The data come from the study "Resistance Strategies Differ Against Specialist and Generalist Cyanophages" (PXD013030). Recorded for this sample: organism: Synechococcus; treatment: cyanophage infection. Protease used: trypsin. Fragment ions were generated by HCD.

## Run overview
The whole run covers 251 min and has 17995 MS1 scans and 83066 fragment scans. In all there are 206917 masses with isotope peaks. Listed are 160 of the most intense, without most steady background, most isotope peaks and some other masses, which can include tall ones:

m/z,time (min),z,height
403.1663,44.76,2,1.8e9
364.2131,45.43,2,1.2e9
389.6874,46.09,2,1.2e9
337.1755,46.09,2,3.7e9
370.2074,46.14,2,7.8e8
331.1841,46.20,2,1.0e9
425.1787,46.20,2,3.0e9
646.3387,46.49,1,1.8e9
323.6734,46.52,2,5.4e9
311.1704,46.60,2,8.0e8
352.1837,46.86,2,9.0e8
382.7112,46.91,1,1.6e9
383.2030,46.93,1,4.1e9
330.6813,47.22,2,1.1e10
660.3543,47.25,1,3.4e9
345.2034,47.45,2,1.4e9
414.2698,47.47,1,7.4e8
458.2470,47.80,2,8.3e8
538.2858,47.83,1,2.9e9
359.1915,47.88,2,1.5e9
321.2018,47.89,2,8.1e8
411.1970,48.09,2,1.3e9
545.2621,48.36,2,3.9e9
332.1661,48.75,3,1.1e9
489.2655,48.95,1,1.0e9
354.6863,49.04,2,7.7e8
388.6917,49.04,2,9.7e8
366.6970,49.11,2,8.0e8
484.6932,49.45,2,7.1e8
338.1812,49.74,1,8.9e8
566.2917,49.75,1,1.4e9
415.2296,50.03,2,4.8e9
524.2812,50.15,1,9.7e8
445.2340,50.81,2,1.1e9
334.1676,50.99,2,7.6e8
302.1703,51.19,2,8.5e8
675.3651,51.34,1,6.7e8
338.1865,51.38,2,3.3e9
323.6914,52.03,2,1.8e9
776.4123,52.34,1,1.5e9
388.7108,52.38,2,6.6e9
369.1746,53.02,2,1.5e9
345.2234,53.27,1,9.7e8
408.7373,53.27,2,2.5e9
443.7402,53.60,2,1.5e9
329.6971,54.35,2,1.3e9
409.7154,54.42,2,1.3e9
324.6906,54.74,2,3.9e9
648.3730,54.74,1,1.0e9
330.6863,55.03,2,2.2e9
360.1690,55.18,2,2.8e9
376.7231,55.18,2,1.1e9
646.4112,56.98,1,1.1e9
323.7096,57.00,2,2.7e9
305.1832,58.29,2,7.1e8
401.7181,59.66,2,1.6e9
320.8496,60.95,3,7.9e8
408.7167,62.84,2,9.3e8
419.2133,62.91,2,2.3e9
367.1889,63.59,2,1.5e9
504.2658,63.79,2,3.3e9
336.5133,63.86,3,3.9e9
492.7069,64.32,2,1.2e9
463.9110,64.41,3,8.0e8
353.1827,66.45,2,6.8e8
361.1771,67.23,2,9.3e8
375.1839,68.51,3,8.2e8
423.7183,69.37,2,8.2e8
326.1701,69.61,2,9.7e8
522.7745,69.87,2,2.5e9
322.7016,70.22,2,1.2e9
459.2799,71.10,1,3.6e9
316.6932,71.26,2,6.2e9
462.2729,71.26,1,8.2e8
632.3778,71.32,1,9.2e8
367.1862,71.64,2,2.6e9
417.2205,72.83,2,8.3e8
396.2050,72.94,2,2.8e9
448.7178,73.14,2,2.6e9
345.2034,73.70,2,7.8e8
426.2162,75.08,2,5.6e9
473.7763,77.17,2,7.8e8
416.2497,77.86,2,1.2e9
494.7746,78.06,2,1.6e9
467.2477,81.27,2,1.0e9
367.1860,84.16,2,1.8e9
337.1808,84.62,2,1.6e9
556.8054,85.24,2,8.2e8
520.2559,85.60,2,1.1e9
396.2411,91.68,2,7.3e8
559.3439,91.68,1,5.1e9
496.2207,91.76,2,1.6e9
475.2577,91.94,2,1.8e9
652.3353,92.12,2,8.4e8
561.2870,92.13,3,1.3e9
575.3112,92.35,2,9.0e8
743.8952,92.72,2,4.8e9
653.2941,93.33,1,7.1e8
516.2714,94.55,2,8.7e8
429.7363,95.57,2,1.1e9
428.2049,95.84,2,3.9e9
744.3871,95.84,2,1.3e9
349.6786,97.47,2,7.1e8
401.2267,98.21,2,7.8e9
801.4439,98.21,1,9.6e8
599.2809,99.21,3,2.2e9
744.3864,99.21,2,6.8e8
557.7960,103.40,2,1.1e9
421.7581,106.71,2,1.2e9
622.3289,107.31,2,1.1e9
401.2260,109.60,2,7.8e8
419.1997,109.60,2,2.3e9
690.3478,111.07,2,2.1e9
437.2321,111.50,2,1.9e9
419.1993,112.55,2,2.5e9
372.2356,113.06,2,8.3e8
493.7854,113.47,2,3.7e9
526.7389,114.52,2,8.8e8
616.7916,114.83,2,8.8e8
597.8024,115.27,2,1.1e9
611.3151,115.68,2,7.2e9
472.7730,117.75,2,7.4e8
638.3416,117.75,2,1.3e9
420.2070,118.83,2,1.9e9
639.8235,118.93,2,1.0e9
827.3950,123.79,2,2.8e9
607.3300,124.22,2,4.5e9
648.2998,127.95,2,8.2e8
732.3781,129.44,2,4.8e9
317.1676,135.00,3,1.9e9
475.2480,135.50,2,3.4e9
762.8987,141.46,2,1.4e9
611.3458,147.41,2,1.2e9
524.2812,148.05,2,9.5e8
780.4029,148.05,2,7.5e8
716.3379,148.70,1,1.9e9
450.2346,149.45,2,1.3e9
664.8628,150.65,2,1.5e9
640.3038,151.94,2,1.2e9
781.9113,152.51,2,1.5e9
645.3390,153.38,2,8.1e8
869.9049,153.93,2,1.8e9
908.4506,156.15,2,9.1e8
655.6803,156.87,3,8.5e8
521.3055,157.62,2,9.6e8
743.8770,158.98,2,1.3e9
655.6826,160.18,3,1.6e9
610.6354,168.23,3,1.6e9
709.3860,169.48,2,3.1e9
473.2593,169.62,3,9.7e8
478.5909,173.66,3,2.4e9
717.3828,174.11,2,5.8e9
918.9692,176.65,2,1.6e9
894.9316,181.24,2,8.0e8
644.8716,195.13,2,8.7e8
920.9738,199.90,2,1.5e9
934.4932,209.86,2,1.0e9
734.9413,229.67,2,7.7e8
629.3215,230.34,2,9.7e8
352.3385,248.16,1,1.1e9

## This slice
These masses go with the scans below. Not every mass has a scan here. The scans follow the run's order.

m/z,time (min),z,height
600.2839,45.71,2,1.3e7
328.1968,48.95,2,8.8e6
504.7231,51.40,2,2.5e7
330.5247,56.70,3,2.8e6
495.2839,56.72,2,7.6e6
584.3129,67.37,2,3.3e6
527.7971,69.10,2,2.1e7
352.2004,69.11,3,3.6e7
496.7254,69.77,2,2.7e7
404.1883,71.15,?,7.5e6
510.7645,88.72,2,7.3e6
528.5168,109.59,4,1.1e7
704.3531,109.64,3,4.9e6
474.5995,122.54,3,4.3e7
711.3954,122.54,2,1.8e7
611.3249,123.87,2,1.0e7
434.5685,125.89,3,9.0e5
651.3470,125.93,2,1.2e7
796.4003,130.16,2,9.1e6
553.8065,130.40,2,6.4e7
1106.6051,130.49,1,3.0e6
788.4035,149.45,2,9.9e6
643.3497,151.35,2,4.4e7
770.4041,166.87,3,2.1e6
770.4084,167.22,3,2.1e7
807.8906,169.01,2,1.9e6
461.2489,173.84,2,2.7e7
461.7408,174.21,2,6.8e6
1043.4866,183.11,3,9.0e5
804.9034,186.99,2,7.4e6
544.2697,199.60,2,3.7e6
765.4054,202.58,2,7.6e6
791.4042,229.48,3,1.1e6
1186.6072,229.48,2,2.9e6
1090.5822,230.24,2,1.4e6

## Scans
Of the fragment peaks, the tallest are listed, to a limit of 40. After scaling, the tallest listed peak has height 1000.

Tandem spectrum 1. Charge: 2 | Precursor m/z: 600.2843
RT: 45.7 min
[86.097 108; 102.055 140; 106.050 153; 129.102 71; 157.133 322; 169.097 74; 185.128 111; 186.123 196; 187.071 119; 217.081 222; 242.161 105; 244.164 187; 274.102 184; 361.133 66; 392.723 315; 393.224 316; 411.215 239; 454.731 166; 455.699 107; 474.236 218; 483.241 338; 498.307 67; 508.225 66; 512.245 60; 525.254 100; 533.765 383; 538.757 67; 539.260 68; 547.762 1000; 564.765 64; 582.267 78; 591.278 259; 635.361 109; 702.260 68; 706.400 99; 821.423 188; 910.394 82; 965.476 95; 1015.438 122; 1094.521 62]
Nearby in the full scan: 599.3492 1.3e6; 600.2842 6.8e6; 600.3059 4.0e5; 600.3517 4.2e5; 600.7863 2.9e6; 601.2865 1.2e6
Sequence: ALK[Carbamidomethyl]QHADSGES, likely, 70%
What each peak is: immonium L/I 86.10, immonium E 102.06, y1 106.05, a2 157.13, b2 185.13, int AD 187.07, y2-H2O 217.08, y3-H2O 274.10, y4-H2O 361.13, b7 2+ 411.22, b8 2+ 454.73, b9-H2O 2+ 474.24, b9 2+ 483.24, b4 498.31, y9 2+ 508.23, b10-H2O 2+ 538.76, b10-H2O 2+ isotope 539.26, b10 2+ 547.76, y10 2+ 564.77, p-H2O 2+ 591.28, b5 635.36, y7 702.26, b6 706.40, b7 821.42, b9 965.48, y9 1015.44, b10 1094.52

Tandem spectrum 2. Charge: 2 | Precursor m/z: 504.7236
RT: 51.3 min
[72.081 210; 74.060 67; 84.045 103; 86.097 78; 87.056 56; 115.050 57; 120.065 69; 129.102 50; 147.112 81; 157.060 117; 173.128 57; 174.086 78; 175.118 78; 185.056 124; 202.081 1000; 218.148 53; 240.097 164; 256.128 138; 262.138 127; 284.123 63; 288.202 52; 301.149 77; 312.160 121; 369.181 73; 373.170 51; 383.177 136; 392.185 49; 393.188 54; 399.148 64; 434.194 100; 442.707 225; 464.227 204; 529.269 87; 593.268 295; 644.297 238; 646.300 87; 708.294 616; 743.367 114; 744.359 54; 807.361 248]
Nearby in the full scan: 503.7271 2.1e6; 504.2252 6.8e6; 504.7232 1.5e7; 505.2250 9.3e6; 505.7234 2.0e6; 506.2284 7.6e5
Sequence: SNVDEAM[Oxidation]AR, near certain, 99%
What each peak is: immonium V 72.08, immonium E-H2O 84.05, immonium N 87.06, a2 174.09, y1 175.12, b2-NH3 185.06, b2 202.08, b3-NH3 284.12, b3 301.15, y3 393.19, b4-NH3 399.15, y4 464.23, y5-CH4SO 529.27, y5 593.27, y6-CH4SO 644.30, y6 708.29, y7-CH4SO 743.37, y7 807.36

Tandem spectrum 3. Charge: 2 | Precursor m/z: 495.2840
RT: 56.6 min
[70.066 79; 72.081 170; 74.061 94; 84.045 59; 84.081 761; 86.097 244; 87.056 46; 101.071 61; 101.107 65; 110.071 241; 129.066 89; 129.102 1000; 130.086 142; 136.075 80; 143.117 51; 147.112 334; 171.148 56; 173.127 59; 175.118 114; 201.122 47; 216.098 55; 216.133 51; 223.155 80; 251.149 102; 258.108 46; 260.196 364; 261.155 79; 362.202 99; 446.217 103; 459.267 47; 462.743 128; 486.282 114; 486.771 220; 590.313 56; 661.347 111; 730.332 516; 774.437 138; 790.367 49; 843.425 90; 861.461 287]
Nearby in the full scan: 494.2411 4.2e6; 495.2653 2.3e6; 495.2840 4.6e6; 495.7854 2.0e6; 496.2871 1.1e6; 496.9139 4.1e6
Sequence: KSLAEVTNK, near certain, 99%
What each peak is: immonium V 72.08, immonium T 74.06, immonium E-H2O 84.05, immonium K-NH3 84.08, immonium L/I 86.10, immonium N 87.06, a1 101.11, y1-H2O 129.10, y1-NH3 130.09, y1 147.11, b2 216.13, y2 261.16, y3 362.20, p-H2O 2+ 486.28, p-NH3 2+ 486.77, y5 590.31, y6 661.35, y7 774.44, y8 861.46

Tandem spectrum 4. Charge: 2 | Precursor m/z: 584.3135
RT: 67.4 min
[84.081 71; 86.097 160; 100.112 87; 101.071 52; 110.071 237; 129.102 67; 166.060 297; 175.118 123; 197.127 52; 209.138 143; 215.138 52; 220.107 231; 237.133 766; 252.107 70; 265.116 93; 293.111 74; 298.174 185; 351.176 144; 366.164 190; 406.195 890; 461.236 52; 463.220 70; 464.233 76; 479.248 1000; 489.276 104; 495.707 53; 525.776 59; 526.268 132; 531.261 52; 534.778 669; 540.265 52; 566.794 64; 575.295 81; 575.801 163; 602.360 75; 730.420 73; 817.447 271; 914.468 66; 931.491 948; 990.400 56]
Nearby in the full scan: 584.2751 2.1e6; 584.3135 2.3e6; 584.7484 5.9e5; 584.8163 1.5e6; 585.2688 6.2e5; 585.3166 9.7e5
Sequence: VHNSQISNLR, near certain, 99%
What each peak is: immonium L/I 86.10, immonium Q 101.07, immonium H 110.07, y1 175.12, a2 209.14, b2 237.13, int HN 252.11, b3 351.18, y4 489.28, y9-H2O 2+ 525.78, y9-NH3 2+ 526.27, y9 2+ 534.78, p-NH3 2+ 575.80, y5 602.36, y6 730.42, y7 817.45, y8-NH3 914.47, y8 931.49

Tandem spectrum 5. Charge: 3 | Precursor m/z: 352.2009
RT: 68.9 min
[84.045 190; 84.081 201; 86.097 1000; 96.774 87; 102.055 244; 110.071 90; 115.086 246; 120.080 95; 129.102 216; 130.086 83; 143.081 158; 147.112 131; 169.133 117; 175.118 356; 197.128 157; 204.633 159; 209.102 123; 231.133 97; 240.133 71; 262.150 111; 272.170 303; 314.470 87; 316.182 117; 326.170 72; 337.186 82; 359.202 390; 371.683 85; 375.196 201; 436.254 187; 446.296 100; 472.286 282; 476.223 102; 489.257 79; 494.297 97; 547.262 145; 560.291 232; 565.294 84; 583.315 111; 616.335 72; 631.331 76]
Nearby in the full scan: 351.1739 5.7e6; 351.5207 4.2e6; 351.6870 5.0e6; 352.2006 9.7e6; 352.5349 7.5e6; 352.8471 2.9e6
Sequence: EKPVELSPR, near certain, 99%
What each peak is: immonium E-H2O 84.05, immonium K-NH3 84.08, immonium L/I 86.10, a1 102.06, int PV-CO 169.13, y1 175.12, int PV 197.13, b2-H2O 240.13, y2 272.17, int PVE 326.17, b3-H2O 337.19, y3 359.20, b4-H2O 436.25, y4 472.29, b5-H2O 565.29

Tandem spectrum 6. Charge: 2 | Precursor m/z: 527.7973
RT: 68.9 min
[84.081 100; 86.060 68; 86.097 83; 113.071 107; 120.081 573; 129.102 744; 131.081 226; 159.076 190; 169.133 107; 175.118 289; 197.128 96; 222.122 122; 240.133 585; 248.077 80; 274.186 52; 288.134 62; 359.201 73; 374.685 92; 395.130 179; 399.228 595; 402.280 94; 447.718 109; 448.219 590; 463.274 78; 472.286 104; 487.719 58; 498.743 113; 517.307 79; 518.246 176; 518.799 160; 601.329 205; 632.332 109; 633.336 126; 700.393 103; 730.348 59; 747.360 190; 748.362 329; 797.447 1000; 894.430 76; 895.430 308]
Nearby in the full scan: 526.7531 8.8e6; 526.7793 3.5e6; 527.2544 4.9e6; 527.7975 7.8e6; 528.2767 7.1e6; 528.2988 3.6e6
Same neutral mass as scan 5, in a different charge state and at about the same time. Recurring here: scan 5's y1, y3 and y4.
Sequence: EKPVELSPR, near certain, 99%
What each peak is: immonium K-NH3 84.08, immonium L/I 86.10, y1 175.12, b2-H2O 240.13, y3 359.20, y7 2+ 399.23, y8 2+ 463.27, y4 472.29, y5 601.33, y6 700.39, y7 797.45

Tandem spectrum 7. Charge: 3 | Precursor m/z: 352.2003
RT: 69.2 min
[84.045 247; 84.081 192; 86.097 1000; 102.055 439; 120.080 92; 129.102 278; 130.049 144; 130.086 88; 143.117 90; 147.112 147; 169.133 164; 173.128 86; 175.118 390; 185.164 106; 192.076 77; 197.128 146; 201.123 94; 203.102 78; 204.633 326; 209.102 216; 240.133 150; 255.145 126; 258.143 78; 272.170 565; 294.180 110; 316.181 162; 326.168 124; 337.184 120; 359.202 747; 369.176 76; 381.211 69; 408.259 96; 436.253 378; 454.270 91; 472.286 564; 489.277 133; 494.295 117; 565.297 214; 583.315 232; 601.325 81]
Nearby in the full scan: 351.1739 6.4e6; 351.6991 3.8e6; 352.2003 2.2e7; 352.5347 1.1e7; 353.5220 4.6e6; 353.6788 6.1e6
The same neutral mass as scan 6, at another charge and at about the same time. The peaks in common include scan 6's y1, y3, y4 and y5.
Sequence: EKPVELSPR, near certain, 99%
What each peak is: immonium E-H2O 84.05, immonium K-NH3 84.08, immonium L/I 86.10, a1 102.06, int PV-CO 169.13, int LS-CO 173.13, y1 175.12, int PV 197.13, int LS 201.12, b2-H2O 240.13, y2-NH3 255.15, b2 258.14, y2 272.17, int PVE 326.17, b3-H2O 337.18, y3 359.20, b4-H2O 436.25, y4 472.29, b5-H2O 565.30, y5 601.33

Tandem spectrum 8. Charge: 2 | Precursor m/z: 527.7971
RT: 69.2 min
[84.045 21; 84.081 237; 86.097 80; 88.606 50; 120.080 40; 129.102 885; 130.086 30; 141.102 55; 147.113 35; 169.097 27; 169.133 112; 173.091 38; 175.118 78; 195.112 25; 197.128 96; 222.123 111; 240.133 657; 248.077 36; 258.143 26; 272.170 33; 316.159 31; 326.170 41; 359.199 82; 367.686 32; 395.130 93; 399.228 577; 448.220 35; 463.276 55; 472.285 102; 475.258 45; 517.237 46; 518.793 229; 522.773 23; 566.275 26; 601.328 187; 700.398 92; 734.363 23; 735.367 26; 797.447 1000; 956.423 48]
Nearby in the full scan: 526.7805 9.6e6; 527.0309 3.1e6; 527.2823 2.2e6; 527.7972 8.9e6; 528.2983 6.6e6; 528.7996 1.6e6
The same precursor as scan 6 and at about the same time. Recurring here: scan 6's y1, y3, y4, y5, y6, y7, y7 2+ and y8 2+.
Sequence: EKPVELSPR, near certain, 99%
What each peak is: immonium E-H2O 84.05, immonium K-NH3 84.08, immonium L/I 86.10, int PV-CO 169.13, y1 175.12, int PV 197.13, b2-H2O 240.13, b2 258.14, y2 272.17, int PVE 326.17, y3 359.20, y7 2+ 399.23, y8 2+ 463.28, y4 472.29, p-H2O 2+ 518.79, b5-NH3 566.28, y5 601.33, y6 700.40, y7 797.45

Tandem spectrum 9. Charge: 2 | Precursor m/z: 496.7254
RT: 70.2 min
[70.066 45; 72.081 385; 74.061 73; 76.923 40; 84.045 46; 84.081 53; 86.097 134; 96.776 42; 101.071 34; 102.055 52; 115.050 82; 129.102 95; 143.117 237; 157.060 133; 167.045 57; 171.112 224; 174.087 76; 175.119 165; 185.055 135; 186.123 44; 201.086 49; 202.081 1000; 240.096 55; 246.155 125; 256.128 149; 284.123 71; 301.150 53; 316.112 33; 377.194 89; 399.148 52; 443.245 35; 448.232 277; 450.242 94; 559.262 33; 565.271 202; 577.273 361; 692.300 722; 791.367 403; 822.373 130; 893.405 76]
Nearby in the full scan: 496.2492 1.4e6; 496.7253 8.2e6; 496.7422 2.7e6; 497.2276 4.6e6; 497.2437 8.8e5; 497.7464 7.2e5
Relative to scan 2, the neutral mass is about 16.00 Da lighter. Shared peaks include that scan's b2, b3 and y1. Moved by the same mass: that scan's y3 to 377.19, y4 to 448.23, y5 to 577.27, y6 to 692.30, y7 to 791.37.
Sequence: SNVDEAMAR, near certain, 99%
What each peak is: immonium V 72.08, immonium E-H2O 84.05, immonium E 102.06, a2 174.09, y1 175.12, b2-NH3 185.06, int EA 201.09, b2 202.08, y2 246.16, b3-NH3 284.12, b3 301.15, int DEA 316.11, y3 377.19, b4-NH3 399.15, y4 448.23, y5-H2O 559.26, y5 577.27, y6 692.30, y7 791.37

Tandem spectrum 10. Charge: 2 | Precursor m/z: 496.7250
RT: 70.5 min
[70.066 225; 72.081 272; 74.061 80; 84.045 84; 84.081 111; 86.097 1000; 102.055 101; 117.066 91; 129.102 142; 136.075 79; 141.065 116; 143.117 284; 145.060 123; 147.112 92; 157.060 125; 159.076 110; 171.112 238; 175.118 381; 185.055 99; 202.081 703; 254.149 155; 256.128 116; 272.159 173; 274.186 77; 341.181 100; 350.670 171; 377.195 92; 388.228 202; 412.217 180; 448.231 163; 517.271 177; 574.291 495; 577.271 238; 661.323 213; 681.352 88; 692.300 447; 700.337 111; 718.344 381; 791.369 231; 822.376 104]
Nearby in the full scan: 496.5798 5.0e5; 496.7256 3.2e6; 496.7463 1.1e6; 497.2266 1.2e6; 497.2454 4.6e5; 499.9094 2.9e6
The same precursor as scan 9 and at about the same time. Recurring here: scan 9's b2, y1, y3, y4, y5, y6 and y7.
Sequence: SNVDEAMAR, near certain, 99%
What each peak is: immonium V 72.08, immonium E-H2O 84.05, immonium E 102.06, y1 175.12, b2-NH3 185.06, b2 202.08, y3 377.20, y4 448.23, y5 577.27, y6 692.30, y7 791.37

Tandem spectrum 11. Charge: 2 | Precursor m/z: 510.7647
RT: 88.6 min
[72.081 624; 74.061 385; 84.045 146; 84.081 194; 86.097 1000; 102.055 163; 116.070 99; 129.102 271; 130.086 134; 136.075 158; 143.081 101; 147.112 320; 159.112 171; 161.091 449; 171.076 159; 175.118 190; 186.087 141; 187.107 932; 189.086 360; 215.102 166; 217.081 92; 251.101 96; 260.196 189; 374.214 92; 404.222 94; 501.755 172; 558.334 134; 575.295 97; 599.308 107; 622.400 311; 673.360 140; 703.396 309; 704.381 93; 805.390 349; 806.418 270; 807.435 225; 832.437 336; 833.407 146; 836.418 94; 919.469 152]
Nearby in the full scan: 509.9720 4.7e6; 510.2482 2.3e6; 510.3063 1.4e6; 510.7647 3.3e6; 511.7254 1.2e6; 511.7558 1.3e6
Sequence: TSESENLLK, near certain, 99%
What each peak is: a1 74.06, immonium E-H2O 84.05, immonium K-NH3 84.08, immonium L/I 86.10, immonium E 102.06, y1-H2O 129.10, y1-NH3 130.09, y1 147.11, a2 161.09, b2-H2O 171.08, b2 189.09, int SE 217.08, y2 260.20, p-H2O 2+ 501.76, y6 703.40, y7 832.44, y8 919.47

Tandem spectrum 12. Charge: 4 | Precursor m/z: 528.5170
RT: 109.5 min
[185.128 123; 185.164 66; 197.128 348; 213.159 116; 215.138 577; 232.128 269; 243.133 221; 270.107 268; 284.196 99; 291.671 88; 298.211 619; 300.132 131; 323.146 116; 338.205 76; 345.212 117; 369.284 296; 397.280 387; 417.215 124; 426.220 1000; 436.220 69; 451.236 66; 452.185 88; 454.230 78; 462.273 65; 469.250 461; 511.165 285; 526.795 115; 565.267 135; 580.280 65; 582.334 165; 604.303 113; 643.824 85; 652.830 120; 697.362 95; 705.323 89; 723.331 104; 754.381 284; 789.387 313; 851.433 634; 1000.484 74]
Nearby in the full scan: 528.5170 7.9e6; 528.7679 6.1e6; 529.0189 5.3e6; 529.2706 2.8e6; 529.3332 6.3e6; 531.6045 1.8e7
Sequence: EILEAHNPPTGTPGDLGAGHK, very likely, 90%
What each peak is: a2 215.14, b2 243.13, int PGD 270.11, y6 2+ 291.67, int AHN 323.15, b3-H2O 338.21, y9-H2O 2+ 417.22, y9 2+ 426.22, int EAHN 452.19, int PPTGT 454.23, y5 469.25, y6 582.33, y13 2+ 604.30, y14-H2O 2+ 643.82, y14 2+ 652.83, y7 697.36, y8 754.38, b7-H2O 789.39, y9 851.43

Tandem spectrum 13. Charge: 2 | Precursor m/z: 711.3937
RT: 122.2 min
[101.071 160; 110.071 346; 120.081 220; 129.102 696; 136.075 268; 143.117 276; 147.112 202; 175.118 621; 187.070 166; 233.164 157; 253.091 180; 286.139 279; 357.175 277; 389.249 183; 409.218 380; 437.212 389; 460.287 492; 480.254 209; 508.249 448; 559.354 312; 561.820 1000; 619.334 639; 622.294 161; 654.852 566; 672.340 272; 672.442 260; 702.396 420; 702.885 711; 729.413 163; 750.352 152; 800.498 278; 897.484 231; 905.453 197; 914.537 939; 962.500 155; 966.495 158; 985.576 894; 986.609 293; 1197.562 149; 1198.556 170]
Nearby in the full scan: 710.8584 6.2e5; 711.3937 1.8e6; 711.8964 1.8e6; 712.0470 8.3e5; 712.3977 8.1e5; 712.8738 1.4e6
Sequence: IADHANQLVATIR, near certain, 99%
What each peak is: immonium Q 101.07, immonium H 110.07, y1 175.12, int AD 187.07, int DH 253.09, y3 389.25, a4 409.22, b4 437.21, y4 460.29, a5 480.25, b5 508.25, y5 559.35, y10 2+ 561.82, y11 2+ 619.33, b6 622.29, y12 2+ 654.85, y6 672.44, p-H2O 2+ 702.40, p-NH3 2+ 702.89, b7 750.35, y7 800.50, y8 914.54, b9 962.50, y9 985.58

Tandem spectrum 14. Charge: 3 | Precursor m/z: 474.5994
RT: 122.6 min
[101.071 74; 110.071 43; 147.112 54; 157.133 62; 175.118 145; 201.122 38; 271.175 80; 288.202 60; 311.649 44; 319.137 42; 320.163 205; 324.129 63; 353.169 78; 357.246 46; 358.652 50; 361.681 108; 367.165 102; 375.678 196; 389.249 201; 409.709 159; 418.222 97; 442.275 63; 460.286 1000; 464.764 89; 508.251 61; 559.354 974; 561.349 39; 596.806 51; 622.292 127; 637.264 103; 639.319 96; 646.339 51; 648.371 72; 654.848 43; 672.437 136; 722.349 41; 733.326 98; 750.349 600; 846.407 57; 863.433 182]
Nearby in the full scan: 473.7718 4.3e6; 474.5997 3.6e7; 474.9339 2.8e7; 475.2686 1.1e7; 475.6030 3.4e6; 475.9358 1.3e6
The same neutral mass as scan 13, in a different charge state and at about the same time. The peaks in common include that scan's b6, b7, y1, y3, y4, y5, y6 and y12 2+.
Sequence: IADHANQLVATIR, near certain, 99%
What each peak is: immonium Q 101.07, immonium H 110.07, a2 157.13, y1 175.12, y2-NH3 271.18, y2 288.20, b6 2+ 311.65, int ADH 324.13, b7-NH3 2+ 367.17, b7 2+ 375.68, y3 389.25, y4-H2O 442.28, y4 460.29, b5 508.25, y5 559.35, b6 622.29, y12-NH3 2+ 646.34, y12 2+ 654.85, y6 672.44, b7-NH3 733.33, b7 750.35, b8-NH3 846.41, b8 863.43

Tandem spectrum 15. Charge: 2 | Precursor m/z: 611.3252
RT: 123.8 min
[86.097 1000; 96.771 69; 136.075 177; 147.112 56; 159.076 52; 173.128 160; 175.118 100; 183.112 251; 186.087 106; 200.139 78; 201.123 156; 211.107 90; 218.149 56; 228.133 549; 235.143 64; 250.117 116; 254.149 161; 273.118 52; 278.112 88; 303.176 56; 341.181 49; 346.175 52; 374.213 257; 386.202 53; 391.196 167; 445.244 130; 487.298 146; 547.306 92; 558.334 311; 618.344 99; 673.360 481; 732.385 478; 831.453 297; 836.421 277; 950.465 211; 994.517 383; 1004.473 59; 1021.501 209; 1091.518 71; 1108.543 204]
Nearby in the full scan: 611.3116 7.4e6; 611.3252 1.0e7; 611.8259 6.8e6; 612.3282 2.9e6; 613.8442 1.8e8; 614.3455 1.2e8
Sequence: INYVNASLEAK, near certain, 99%
What each peak is: immonium L/I 86.10, immonium Y 136.08, y1 147.11, int AS 159.08, int NA 186.09, a2 200.14, y2-NH3 201.12, b2-NH3 211.11, y2 218.15, b2 228.13, int NY-CO 250.12, int NAS 273.12, int NY 278.11, b3 391.20, y5 547.31, y6 618.34, y7 732.39, y8 831.45, y9 994.52
Probably co-isolated: LSANYDAIAQR (2+, m/z 611.31): y1 175.12, y2 303.18, y3 374.21, b4 386.20, y4 487.30, y5 558.33, y6 673.36, y7 836.42, y8 950.47, y9 1021.50

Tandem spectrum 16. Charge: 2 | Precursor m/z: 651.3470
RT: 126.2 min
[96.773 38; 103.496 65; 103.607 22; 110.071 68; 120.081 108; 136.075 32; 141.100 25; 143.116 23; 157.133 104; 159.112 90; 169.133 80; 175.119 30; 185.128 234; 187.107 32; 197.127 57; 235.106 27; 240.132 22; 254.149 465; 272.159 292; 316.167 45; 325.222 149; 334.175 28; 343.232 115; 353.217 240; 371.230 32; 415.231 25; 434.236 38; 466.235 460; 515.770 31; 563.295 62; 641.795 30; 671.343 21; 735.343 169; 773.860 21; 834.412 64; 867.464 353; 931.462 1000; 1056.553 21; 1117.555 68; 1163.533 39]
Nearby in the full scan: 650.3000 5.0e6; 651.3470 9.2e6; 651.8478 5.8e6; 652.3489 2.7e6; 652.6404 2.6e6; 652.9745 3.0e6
Sequence: IASVPVGDAM[Oxidation]LGR, near certain, 99%
What each peak is: a2 157.13, int SV-CO 159.11, int VP-CO 169.13, y1 175.12, b2 185.13, int SV 187.11, int VP 197.13, b3-H2O 254.15, b3 272.16, a4 343.23, b4-H2O 353.22, b4 371.23, y9-CH4SO 2+ 434.24, y9 2+ 466.24, y10 2+ 515.77, y5 563.30, y7-CH4SO 671.34, y7 735.34, y8 834.41, y9-CH4SO 867.46, y9 931.46, y11 1117.56

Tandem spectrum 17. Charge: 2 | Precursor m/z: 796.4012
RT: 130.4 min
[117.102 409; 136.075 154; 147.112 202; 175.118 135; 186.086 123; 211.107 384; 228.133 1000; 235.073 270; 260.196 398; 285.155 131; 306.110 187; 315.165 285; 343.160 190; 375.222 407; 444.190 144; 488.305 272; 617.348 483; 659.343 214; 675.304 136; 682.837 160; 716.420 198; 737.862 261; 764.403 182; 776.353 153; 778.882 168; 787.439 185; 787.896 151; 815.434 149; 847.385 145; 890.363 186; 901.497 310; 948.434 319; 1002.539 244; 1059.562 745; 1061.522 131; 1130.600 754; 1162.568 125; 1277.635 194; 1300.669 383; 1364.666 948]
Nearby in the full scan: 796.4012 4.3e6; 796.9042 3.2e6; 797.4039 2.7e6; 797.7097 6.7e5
Sequence: VQSM[Oxidation]AGTNAVEIDLK, near certain, 99%
What each peak is: y1 147.11, int NA 186.09, b2-NH3 211.11, b2 228.13, int SM[Oxidation] 235.07, y2 260.20, int NAV 285.16, int SM[Oxidation]A 306.11, b3 315.17, y3 375.22, b4-H2O 444.19, y4 488.31, y5 617.35, y13 2+ 682.84, y6 716.42, y14-H2O 2+ 737.86, p-CH4SO 2+ 764.40, y8 901.50, y9 1002.54, y10 1059.56, y11 1130.60, y12 1277.64, y13-CH4SO 1300.67, y13 1364.67

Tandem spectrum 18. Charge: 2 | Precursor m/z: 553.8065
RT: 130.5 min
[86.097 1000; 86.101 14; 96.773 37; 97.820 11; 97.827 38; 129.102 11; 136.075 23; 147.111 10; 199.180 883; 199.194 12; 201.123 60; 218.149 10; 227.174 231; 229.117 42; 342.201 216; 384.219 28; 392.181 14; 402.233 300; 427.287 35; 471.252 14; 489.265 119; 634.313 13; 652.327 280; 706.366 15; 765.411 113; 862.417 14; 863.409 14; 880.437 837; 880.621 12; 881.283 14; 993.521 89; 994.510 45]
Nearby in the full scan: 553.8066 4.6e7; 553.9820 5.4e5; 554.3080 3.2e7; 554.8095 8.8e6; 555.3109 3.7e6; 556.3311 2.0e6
Sequence: IIDIYSPSAK, near certain, 99%
What each peak is: immonium L/I 86.10, y1-H2O 129.10, immonium Y 136.08, y1 147.11, a2 199.18, y2-NH3 201.12, y2 218.15, b2 227.17, int ID 229.12, b3 342.20, y4-H2O 384.22, int DIY 392.18, y4 402.23, y5-H2O 471.25, y5 489.27, y6-H2O 634.31, y6 652.33, y7 765.41, y8-NH3 863.41, y8 880.44, y9 993.52

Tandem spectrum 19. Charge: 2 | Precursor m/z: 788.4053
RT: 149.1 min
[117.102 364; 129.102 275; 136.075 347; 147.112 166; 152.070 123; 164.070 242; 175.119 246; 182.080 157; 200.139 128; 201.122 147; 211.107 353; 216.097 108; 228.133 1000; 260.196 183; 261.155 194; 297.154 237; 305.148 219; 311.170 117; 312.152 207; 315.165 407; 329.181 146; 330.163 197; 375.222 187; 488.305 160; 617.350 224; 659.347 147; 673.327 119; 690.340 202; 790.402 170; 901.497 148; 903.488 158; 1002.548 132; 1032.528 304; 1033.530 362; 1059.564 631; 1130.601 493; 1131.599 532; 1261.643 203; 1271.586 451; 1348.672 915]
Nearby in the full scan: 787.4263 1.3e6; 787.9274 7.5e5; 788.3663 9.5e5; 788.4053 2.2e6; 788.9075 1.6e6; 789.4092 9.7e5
Compared with scan 17, the neutral mass is about 15.99 Da lighter. Shared peaks include scan 17's y2, y3, y4, y5, y8, y9, y10 and y11. Moved by the same mass: that scan's y12 to 1261.64, y13 to 1348.67.
Sequence: VQSMAGTNAVEIDLK, near certain, 99%
What each peak is: y1-H2O 129.10, y1 147.11, a2 200.14, b2-NH3 211.11, int QS 216.10, b2 228.13, y2 260.20, b3-H2O 297.15, b3 315.17, y3 375.22, y4 488.31, y5 617.35, y8 901.50, y9 1002.55, y10 1059.56, y11 1130.60, y12 1261.64, y13 1348.67
Probably co-isolated: LNTIVELNSNTINK (2+, m/z 786.93): y2 261.16, b3 329.18, y7 790.40, y8 903.49, y9 1032.53, y10 1131.60

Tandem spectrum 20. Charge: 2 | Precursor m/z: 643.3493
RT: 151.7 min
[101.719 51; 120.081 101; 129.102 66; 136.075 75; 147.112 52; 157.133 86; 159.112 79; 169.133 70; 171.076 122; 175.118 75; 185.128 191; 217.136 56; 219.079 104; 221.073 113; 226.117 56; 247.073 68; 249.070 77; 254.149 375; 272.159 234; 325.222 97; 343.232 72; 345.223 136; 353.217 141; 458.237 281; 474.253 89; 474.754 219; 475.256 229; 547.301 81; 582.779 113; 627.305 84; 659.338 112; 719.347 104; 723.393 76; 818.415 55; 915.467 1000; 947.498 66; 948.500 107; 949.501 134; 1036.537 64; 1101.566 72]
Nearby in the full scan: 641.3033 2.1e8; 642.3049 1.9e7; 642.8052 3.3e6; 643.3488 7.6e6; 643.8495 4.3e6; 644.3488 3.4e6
Relative to scan 16, this peptide measures about 16.00 Da lighter. The peaks in common include scan 16's b2, b3 and y1. Shifted by that mass, divided by the ion's charge: that scan's y5 to 547.30, y7 to 719.35, y8 to 818.42, y9 to 915.47, y9 2+ to 458.24.
Sequence: IASVPVGDAMLGR, near certain, 99%
What each peak is: a2 157.13, y1 175.12, b2 185.13, b3-H2O 254.15, b3 272.16, y3 345.22, b4-H2O 353.22, y9 2+ 458.24, y5 547.30, y7 719.35, y8 818.42, y9 915.47, b11-H2O 1036.54, y11 1101.57

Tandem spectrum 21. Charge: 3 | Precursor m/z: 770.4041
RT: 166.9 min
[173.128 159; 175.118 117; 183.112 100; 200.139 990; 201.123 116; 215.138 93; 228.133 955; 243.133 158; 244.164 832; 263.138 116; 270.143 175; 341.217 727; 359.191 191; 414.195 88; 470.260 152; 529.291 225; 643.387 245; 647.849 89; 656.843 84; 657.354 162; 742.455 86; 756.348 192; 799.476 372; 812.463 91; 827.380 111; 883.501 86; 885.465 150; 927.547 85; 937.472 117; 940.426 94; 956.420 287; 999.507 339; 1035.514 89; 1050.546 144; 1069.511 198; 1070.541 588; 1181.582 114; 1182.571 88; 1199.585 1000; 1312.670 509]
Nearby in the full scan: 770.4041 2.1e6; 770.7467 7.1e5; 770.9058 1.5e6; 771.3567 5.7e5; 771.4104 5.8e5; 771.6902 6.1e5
Sequence: SLAQE[Methyl]GHSLITSGSQGVNAAVIR, long shot, 35%
What each peak is: a2 173.13, y1 175.12, b2-H2O 183.11, b2 201.12, a3 244.16, int ITSG 359.19, y6 643.39, y7 742.46, y8 799.48, b9 937.47, b10 1050.55

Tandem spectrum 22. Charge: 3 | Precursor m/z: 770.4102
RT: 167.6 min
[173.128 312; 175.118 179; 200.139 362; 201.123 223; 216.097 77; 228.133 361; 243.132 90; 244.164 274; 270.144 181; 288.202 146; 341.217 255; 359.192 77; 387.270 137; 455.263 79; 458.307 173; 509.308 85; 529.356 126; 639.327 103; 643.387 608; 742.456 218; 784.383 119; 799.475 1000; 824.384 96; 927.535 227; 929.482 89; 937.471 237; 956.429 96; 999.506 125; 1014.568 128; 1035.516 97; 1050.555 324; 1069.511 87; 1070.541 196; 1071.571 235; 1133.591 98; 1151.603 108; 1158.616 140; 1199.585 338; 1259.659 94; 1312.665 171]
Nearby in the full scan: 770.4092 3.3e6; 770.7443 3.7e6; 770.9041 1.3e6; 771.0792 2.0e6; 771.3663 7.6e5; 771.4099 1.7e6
Sequence: SLAQE[Methyl]GHSLITSGSQGVNAAVIR, likely, 80%
What each peak is: a2 173.13, y1 175.12, b2 201.12, int SQ 216.10, a3 244.16, y2 288.20, int ITSG 359.19, y3 387.27, y4 458.31, b13-H2O 2+ 639.33, y6 643.39, y7 742.46, b16 2+ 784.38, y8 799.48, b8 824.38, y9 927.54, b9 937.47, y10 1014.57, b10 1050.56, b11-H2O 1133.59, b11 1151.60, y12 1158.62, y13 1259.66

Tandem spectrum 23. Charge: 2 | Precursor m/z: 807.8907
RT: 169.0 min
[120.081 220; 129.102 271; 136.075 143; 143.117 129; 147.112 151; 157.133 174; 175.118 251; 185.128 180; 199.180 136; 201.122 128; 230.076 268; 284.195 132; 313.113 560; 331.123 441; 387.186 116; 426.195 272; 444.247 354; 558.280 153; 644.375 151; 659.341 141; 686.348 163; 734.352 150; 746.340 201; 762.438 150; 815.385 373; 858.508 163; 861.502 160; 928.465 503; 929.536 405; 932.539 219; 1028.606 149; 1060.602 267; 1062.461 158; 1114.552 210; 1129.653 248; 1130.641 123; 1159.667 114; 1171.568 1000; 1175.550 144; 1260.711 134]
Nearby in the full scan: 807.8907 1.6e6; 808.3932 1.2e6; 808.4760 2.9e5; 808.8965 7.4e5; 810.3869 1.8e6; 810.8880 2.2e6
Sequence: DNTIGWLEQNPEAK, near certain, 99%
What each peak is: y1-H2O 129.10, y1 147.11, y2-NH3 201.12, b2 230.08, b3-H2O 313.11, b3 331.12, b4-H2O 426.20, y4 444.25, y5 558.28, y6 686.35, y7 815.39, y8 928.47, y9 1114.55, y10 1171.57
Probably co-isolated: LLGATVQAVTAGTATLK (2+, m/z 807.97): b3 284.20, y9 861.50, y10 932.54, y11 1060.60, y12 1159.67, y13 1260.71

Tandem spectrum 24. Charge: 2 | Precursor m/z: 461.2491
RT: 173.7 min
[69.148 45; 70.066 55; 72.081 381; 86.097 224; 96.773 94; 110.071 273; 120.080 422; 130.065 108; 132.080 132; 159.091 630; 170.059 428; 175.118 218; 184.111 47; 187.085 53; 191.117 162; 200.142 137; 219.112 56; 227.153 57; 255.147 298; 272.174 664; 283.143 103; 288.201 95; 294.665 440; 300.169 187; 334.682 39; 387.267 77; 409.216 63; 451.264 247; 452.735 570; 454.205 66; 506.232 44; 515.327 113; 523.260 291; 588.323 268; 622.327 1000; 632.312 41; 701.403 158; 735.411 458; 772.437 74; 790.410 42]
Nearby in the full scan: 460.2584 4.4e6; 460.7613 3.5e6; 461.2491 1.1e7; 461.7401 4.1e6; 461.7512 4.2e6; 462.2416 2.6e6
Sequence: WLVNFSR, near certain, 99%
What each peak is: immonium V 72.08, immonium L/I 86.10, immonium F 120.08, immonium W 159.09, y1 175.12, a2 272.17, b2 300.17, y3 409.22, p-NH3 2+ 452.74, y4-NH3 506.23, y4 523.26, y5 622.33, y6 735.41

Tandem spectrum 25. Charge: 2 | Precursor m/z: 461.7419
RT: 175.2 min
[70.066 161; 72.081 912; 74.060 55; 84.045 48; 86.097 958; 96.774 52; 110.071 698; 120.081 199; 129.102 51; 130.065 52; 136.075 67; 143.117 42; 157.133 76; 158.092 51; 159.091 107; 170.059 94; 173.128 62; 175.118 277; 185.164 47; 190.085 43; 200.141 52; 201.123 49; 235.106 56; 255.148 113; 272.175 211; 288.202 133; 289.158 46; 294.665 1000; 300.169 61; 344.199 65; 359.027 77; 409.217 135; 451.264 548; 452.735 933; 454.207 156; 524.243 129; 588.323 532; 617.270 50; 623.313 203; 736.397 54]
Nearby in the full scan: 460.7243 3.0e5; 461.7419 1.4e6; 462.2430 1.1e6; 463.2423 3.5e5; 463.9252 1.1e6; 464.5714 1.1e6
Relative to scan 24, this peptide measures about 0.99 Da heavier. The peaks in common include scan 24's b2, y1 and y3. Shifted by that mass: that scan's y4 to 524.24, y5 to 623.31, y6 to 736.40.
Sequence: WLVN[Deamidated]FSR, very likely, 90%
What each peak is: immonium V 72.08, immonium L/I 86.10, immonium F 120.08, y1-NH3 158.09, immonium W 159.09, y1 175.12, int FS 235.11, a2 272.18, b2 300.17, y3 409.22, p-H2O 2+ 452.74, y4 524.24, y5 623.31, y6 736.40

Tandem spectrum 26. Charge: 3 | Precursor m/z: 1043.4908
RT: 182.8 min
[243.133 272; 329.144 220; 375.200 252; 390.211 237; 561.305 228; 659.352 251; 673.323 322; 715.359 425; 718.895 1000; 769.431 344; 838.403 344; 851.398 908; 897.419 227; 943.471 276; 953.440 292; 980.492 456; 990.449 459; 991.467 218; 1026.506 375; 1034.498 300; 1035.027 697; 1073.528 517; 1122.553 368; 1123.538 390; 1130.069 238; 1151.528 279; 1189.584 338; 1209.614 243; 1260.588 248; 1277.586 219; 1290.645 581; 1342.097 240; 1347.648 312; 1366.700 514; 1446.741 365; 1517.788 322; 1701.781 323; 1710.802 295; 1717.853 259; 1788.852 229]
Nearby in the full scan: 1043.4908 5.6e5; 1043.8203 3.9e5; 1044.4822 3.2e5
Sequence: FEK[Carboxymethyl]VNYNGISGSEGGINTNNFAQAELEPA, long shot, 35%
What each peak is: b7 953.44, b9 1123.54, b24-NH3 2+ 1277.59, b25-NH3 2+ 1342.10, b16 1710.80

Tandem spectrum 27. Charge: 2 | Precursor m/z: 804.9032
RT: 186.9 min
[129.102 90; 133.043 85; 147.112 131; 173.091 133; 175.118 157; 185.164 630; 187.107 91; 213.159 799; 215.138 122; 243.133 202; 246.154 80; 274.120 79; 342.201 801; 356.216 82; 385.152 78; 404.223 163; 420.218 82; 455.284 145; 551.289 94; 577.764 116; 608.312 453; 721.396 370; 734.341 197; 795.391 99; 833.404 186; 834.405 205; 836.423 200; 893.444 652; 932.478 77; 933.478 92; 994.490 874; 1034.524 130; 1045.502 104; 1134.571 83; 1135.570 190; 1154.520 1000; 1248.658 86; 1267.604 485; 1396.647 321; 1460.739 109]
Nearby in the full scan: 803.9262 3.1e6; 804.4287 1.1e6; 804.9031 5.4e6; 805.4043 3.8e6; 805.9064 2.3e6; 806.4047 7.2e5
Sequence: VLELC[Carbamidomethyl]TGDLGFSAAR, near certain, 99%
What each peak is: immonium C(cam) 133.04, y1 175.12, a2 185.16, b2 213.16, int LE-CO 215.14, int LE 243.13, y2 246.15, int LC[Carbamidomethyl] 274.12, b3 342.20, int LEL 356.22, y4 404.22, b4 455.28, y5 551.29, y11 2+ 577.76, y6 608.31, y7 721.40, y8 836.42, y9 893.44, y10 994.49, y11 1154.52, y12 1267.60, y13 1396.65

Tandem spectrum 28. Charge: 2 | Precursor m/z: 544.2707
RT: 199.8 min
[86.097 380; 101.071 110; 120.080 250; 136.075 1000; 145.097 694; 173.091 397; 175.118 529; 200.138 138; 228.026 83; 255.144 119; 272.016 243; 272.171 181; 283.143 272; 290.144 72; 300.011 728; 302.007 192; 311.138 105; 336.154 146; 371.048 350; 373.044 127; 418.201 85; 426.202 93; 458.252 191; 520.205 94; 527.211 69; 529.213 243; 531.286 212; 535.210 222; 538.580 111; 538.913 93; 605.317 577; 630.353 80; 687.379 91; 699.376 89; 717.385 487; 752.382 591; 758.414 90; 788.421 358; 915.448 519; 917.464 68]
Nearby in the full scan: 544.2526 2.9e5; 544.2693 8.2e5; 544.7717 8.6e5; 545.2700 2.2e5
Sequence: TAYFFWPR, near certain, 99%
What each peak is: immonium F 120.08, immonium Y 136.08, a2 145.10, b2 173.09, y1 175.12, y2-NH3 255.14, y2 272.17, int YF-CO 283.14, int YF 311.14, b3 336.15, y3 458.25, y4 605.32, y5 752.38, y6 915.45

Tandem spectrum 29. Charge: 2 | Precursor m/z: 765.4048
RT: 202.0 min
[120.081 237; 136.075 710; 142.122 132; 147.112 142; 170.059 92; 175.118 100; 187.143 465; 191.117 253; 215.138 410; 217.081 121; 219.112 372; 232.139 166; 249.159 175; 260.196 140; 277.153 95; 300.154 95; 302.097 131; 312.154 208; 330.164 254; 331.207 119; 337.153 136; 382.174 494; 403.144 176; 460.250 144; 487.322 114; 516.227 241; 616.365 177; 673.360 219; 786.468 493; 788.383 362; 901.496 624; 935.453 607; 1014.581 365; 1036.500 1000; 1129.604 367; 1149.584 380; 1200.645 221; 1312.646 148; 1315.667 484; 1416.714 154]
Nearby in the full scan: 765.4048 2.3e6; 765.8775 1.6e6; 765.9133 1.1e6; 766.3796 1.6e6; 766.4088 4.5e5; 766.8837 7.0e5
Sequence: ITDADLDGLEQVLK, near certain, 99%
What each peak is: y1 147.11, a2 187.14, b2 215.14, int TD 217.08, y2 260.20, int ADL 300.15, int DAD 302.10, b3-H2O 312.15, b3 330.16, int TDAD 403.14, y4 487.32, b5 516.23, y5 616.37, y7 786.47, y8 901.50, y9 1014.58, y10 1129.60, y11 1200.65, y12 1315.67, y13 1416.71
Probably co-isolated: AFYLTFDNVEVGR (2+, m/z 765.88): y1 175.12, b2 219.11, y2 232.14, y3 331.21, b3 382.17, y4 460.25, y6 673.36, y7 788.38, y8 935.45, y9 1036.50, y10 1149.58, y11 1312.65

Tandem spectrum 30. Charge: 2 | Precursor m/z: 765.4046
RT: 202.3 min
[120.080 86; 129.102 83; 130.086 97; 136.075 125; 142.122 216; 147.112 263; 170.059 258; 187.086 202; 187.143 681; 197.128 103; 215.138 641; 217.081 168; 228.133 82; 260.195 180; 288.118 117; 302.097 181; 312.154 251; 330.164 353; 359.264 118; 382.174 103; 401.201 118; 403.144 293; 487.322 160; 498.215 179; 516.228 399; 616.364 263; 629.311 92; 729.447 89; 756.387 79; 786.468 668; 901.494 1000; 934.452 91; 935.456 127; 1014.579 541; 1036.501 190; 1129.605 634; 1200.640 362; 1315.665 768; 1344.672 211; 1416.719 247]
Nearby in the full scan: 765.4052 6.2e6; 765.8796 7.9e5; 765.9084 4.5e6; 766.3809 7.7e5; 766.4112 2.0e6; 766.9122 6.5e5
The same precursor as scan 29 and at about the same time. Recurring here: that scan's y5, y7, y8, y9, y10, y11, y12 and y13.
Sequence: ITDADLDGLEQVLK, near certain, 99%
What each peak is: y1-H2O 129.10, y1-NH3 130.09, y1 147.11, a2 187.14, b2-H2O 197.13, b2 215.14, int TD 217.08, int QV 228.13, y2 260.20, int TDA 288.12, int DAD 302.10, b3-H2O 312.15, b3 330.16, y3 359.26, b4 401.20, int TDAD 403.14, y4 487.32, b5-H2O 498.22, b5 516.23, y5 616.36, b6 629.31, y6 729.45, y7 786.47, y8 901.49, y9 1014.58, y10 1129.61, y11 1200.64, y12 1315.67, y13 1416.72

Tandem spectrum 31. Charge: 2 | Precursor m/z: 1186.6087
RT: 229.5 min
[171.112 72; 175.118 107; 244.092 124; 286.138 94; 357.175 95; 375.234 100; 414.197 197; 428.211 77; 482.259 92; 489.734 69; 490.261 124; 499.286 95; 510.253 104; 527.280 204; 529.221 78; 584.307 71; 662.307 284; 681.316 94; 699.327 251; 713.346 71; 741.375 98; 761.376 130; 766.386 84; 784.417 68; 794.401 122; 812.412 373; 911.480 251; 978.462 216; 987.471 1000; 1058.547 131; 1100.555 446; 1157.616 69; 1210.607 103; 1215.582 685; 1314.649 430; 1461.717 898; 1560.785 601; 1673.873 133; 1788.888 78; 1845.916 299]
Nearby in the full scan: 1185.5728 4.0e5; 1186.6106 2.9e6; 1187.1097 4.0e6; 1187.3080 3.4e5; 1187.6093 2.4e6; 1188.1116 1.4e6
Sequence: AVDQLGDIVFVDLPEVGDDLSR, very likely, 90%
What each peak is: b2 171.11, y1 175.12, int DQ 244.09, b3 286.14, int DQL 357.18, y3 375.23, b4 414.20, y4 490.26, a5 499.29, b5-NH3 510.25, b5 527.28, b6 584.31, y6 662.31, b7-H2O 681.32, b7 699.33, y7 761.38, a8 784.42, b8-H2O 794.40, b8 812.41, b9 911.48, y9 987.47, b10 1058.55, y10 1100.56, b11 1157.62, y11 1215.58, y12 1314.65, y13 1461.72, y14 1560.79, y15 1673.87, y16 1788.89, y17 1845.92

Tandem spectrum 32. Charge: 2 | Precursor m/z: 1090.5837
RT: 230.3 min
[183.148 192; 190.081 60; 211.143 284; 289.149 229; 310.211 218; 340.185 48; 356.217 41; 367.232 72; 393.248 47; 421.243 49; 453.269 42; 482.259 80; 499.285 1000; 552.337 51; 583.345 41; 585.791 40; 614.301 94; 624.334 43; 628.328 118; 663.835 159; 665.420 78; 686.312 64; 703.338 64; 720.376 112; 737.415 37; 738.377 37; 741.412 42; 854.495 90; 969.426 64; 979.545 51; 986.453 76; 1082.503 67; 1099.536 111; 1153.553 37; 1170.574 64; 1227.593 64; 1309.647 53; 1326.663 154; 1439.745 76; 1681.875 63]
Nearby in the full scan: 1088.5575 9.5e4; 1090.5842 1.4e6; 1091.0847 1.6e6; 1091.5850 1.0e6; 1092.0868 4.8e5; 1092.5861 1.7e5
Sequence: QLFAENPDAIAGVILEPIVGN, near certain, 99%
What each peak is: int PI-CO 183.15, y2 190.08, int PI 211.14, y3 289.15, int PIV 310.21, int LEP 340.19, int ILE 356.22, int PIVG 367.23, int ILEP 453.27, y5-NH3 482.26, y5 499.29, y6 628.33, b6-NH3 686.31, b6 703.34, y7 741.41, y8 854.50, b9-NH3 969.43, b9 986.45, b10-NH3 1082.50, b10 1099.54, b11-NH3 1153.55, b11 1170.57, b12 1227.59, b13-NH3 1309.65, b13 1326.66, b14 1439.75, b16 1681.88

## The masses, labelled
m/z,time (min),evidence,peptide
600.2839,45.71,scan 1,ALK[Carbamidomethyl]QHADSGES (uncertain)
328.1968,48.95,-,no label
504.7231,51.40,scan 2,SNVDEAM[Oxidation]AR
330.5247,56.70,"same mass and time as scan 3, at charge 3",KSLAEVTNK
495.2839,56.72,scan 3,KSLAEVTNK
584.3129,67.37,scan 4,VHNSQISNLR
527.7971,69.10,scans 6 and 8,EKPVELSPR
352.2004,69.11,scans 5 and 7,EKPVELSPR
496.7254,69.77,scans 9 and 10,SNVDEAMAR
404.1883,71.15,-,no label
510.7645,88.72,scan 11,TSESENLLK
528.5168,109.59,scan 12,EILEAHNPPTGTPGDLGAGHK
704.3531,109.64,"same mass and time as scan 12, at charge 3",EILEAHNPPTGTPGDLGAGHK
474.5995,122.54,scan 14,IADHANQLVATIR
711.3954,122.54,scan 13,IADHANQLVATIR
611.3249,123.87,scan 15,INYVNASLEAK
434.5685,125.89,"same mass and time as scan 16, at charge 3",IASVPVGDAM[Oxidation]LGR
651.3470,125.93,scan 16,IASVPVGDAM[Oxidation]LGR
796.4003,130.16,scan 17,VQSM[Oxidation]AGTNAVEIDLK
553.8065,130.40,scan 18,IIDIYSPSAK
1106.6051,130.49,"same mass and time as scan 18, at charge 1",IIDIYSPSAK
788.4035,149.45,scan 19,VQSMAGTNAVEIDLK
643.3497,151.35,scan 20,IASVPVGDAMLGR
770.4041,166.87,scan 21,SLAQE[Methyl]GHSLITSGSQGVNAAVIR (only a guess)
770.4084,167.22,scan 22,SLAQE[Methyl]GHSLITSGSQGVNAAVIR (uncertain)
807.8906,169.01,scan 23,DNTIGWLEQNPEAK
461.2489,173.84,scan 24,WLVNFSR
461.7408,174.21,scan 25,WLVN[Deamidated]FSR
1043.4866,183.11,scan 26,FEK[Carboxymethyl]VNYNGISGSEGGINTNNFAQAELEPA (only a guess)
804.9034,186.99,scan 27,VLELC[Carbamidomethyl]TGDLGFSAAR
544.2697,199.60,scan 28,TAYFFWPR
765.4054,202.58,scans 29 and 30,ITDADLDGLEQVLK
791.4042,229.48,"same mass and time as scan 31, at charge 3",AVDQLGDIVFVDLPEVGDDLSR
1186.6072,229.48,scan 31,AVDQLGDIVFVDLPEVGDDLSR
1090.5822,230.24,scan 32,QLFAENPDAIAGVILEPIVGN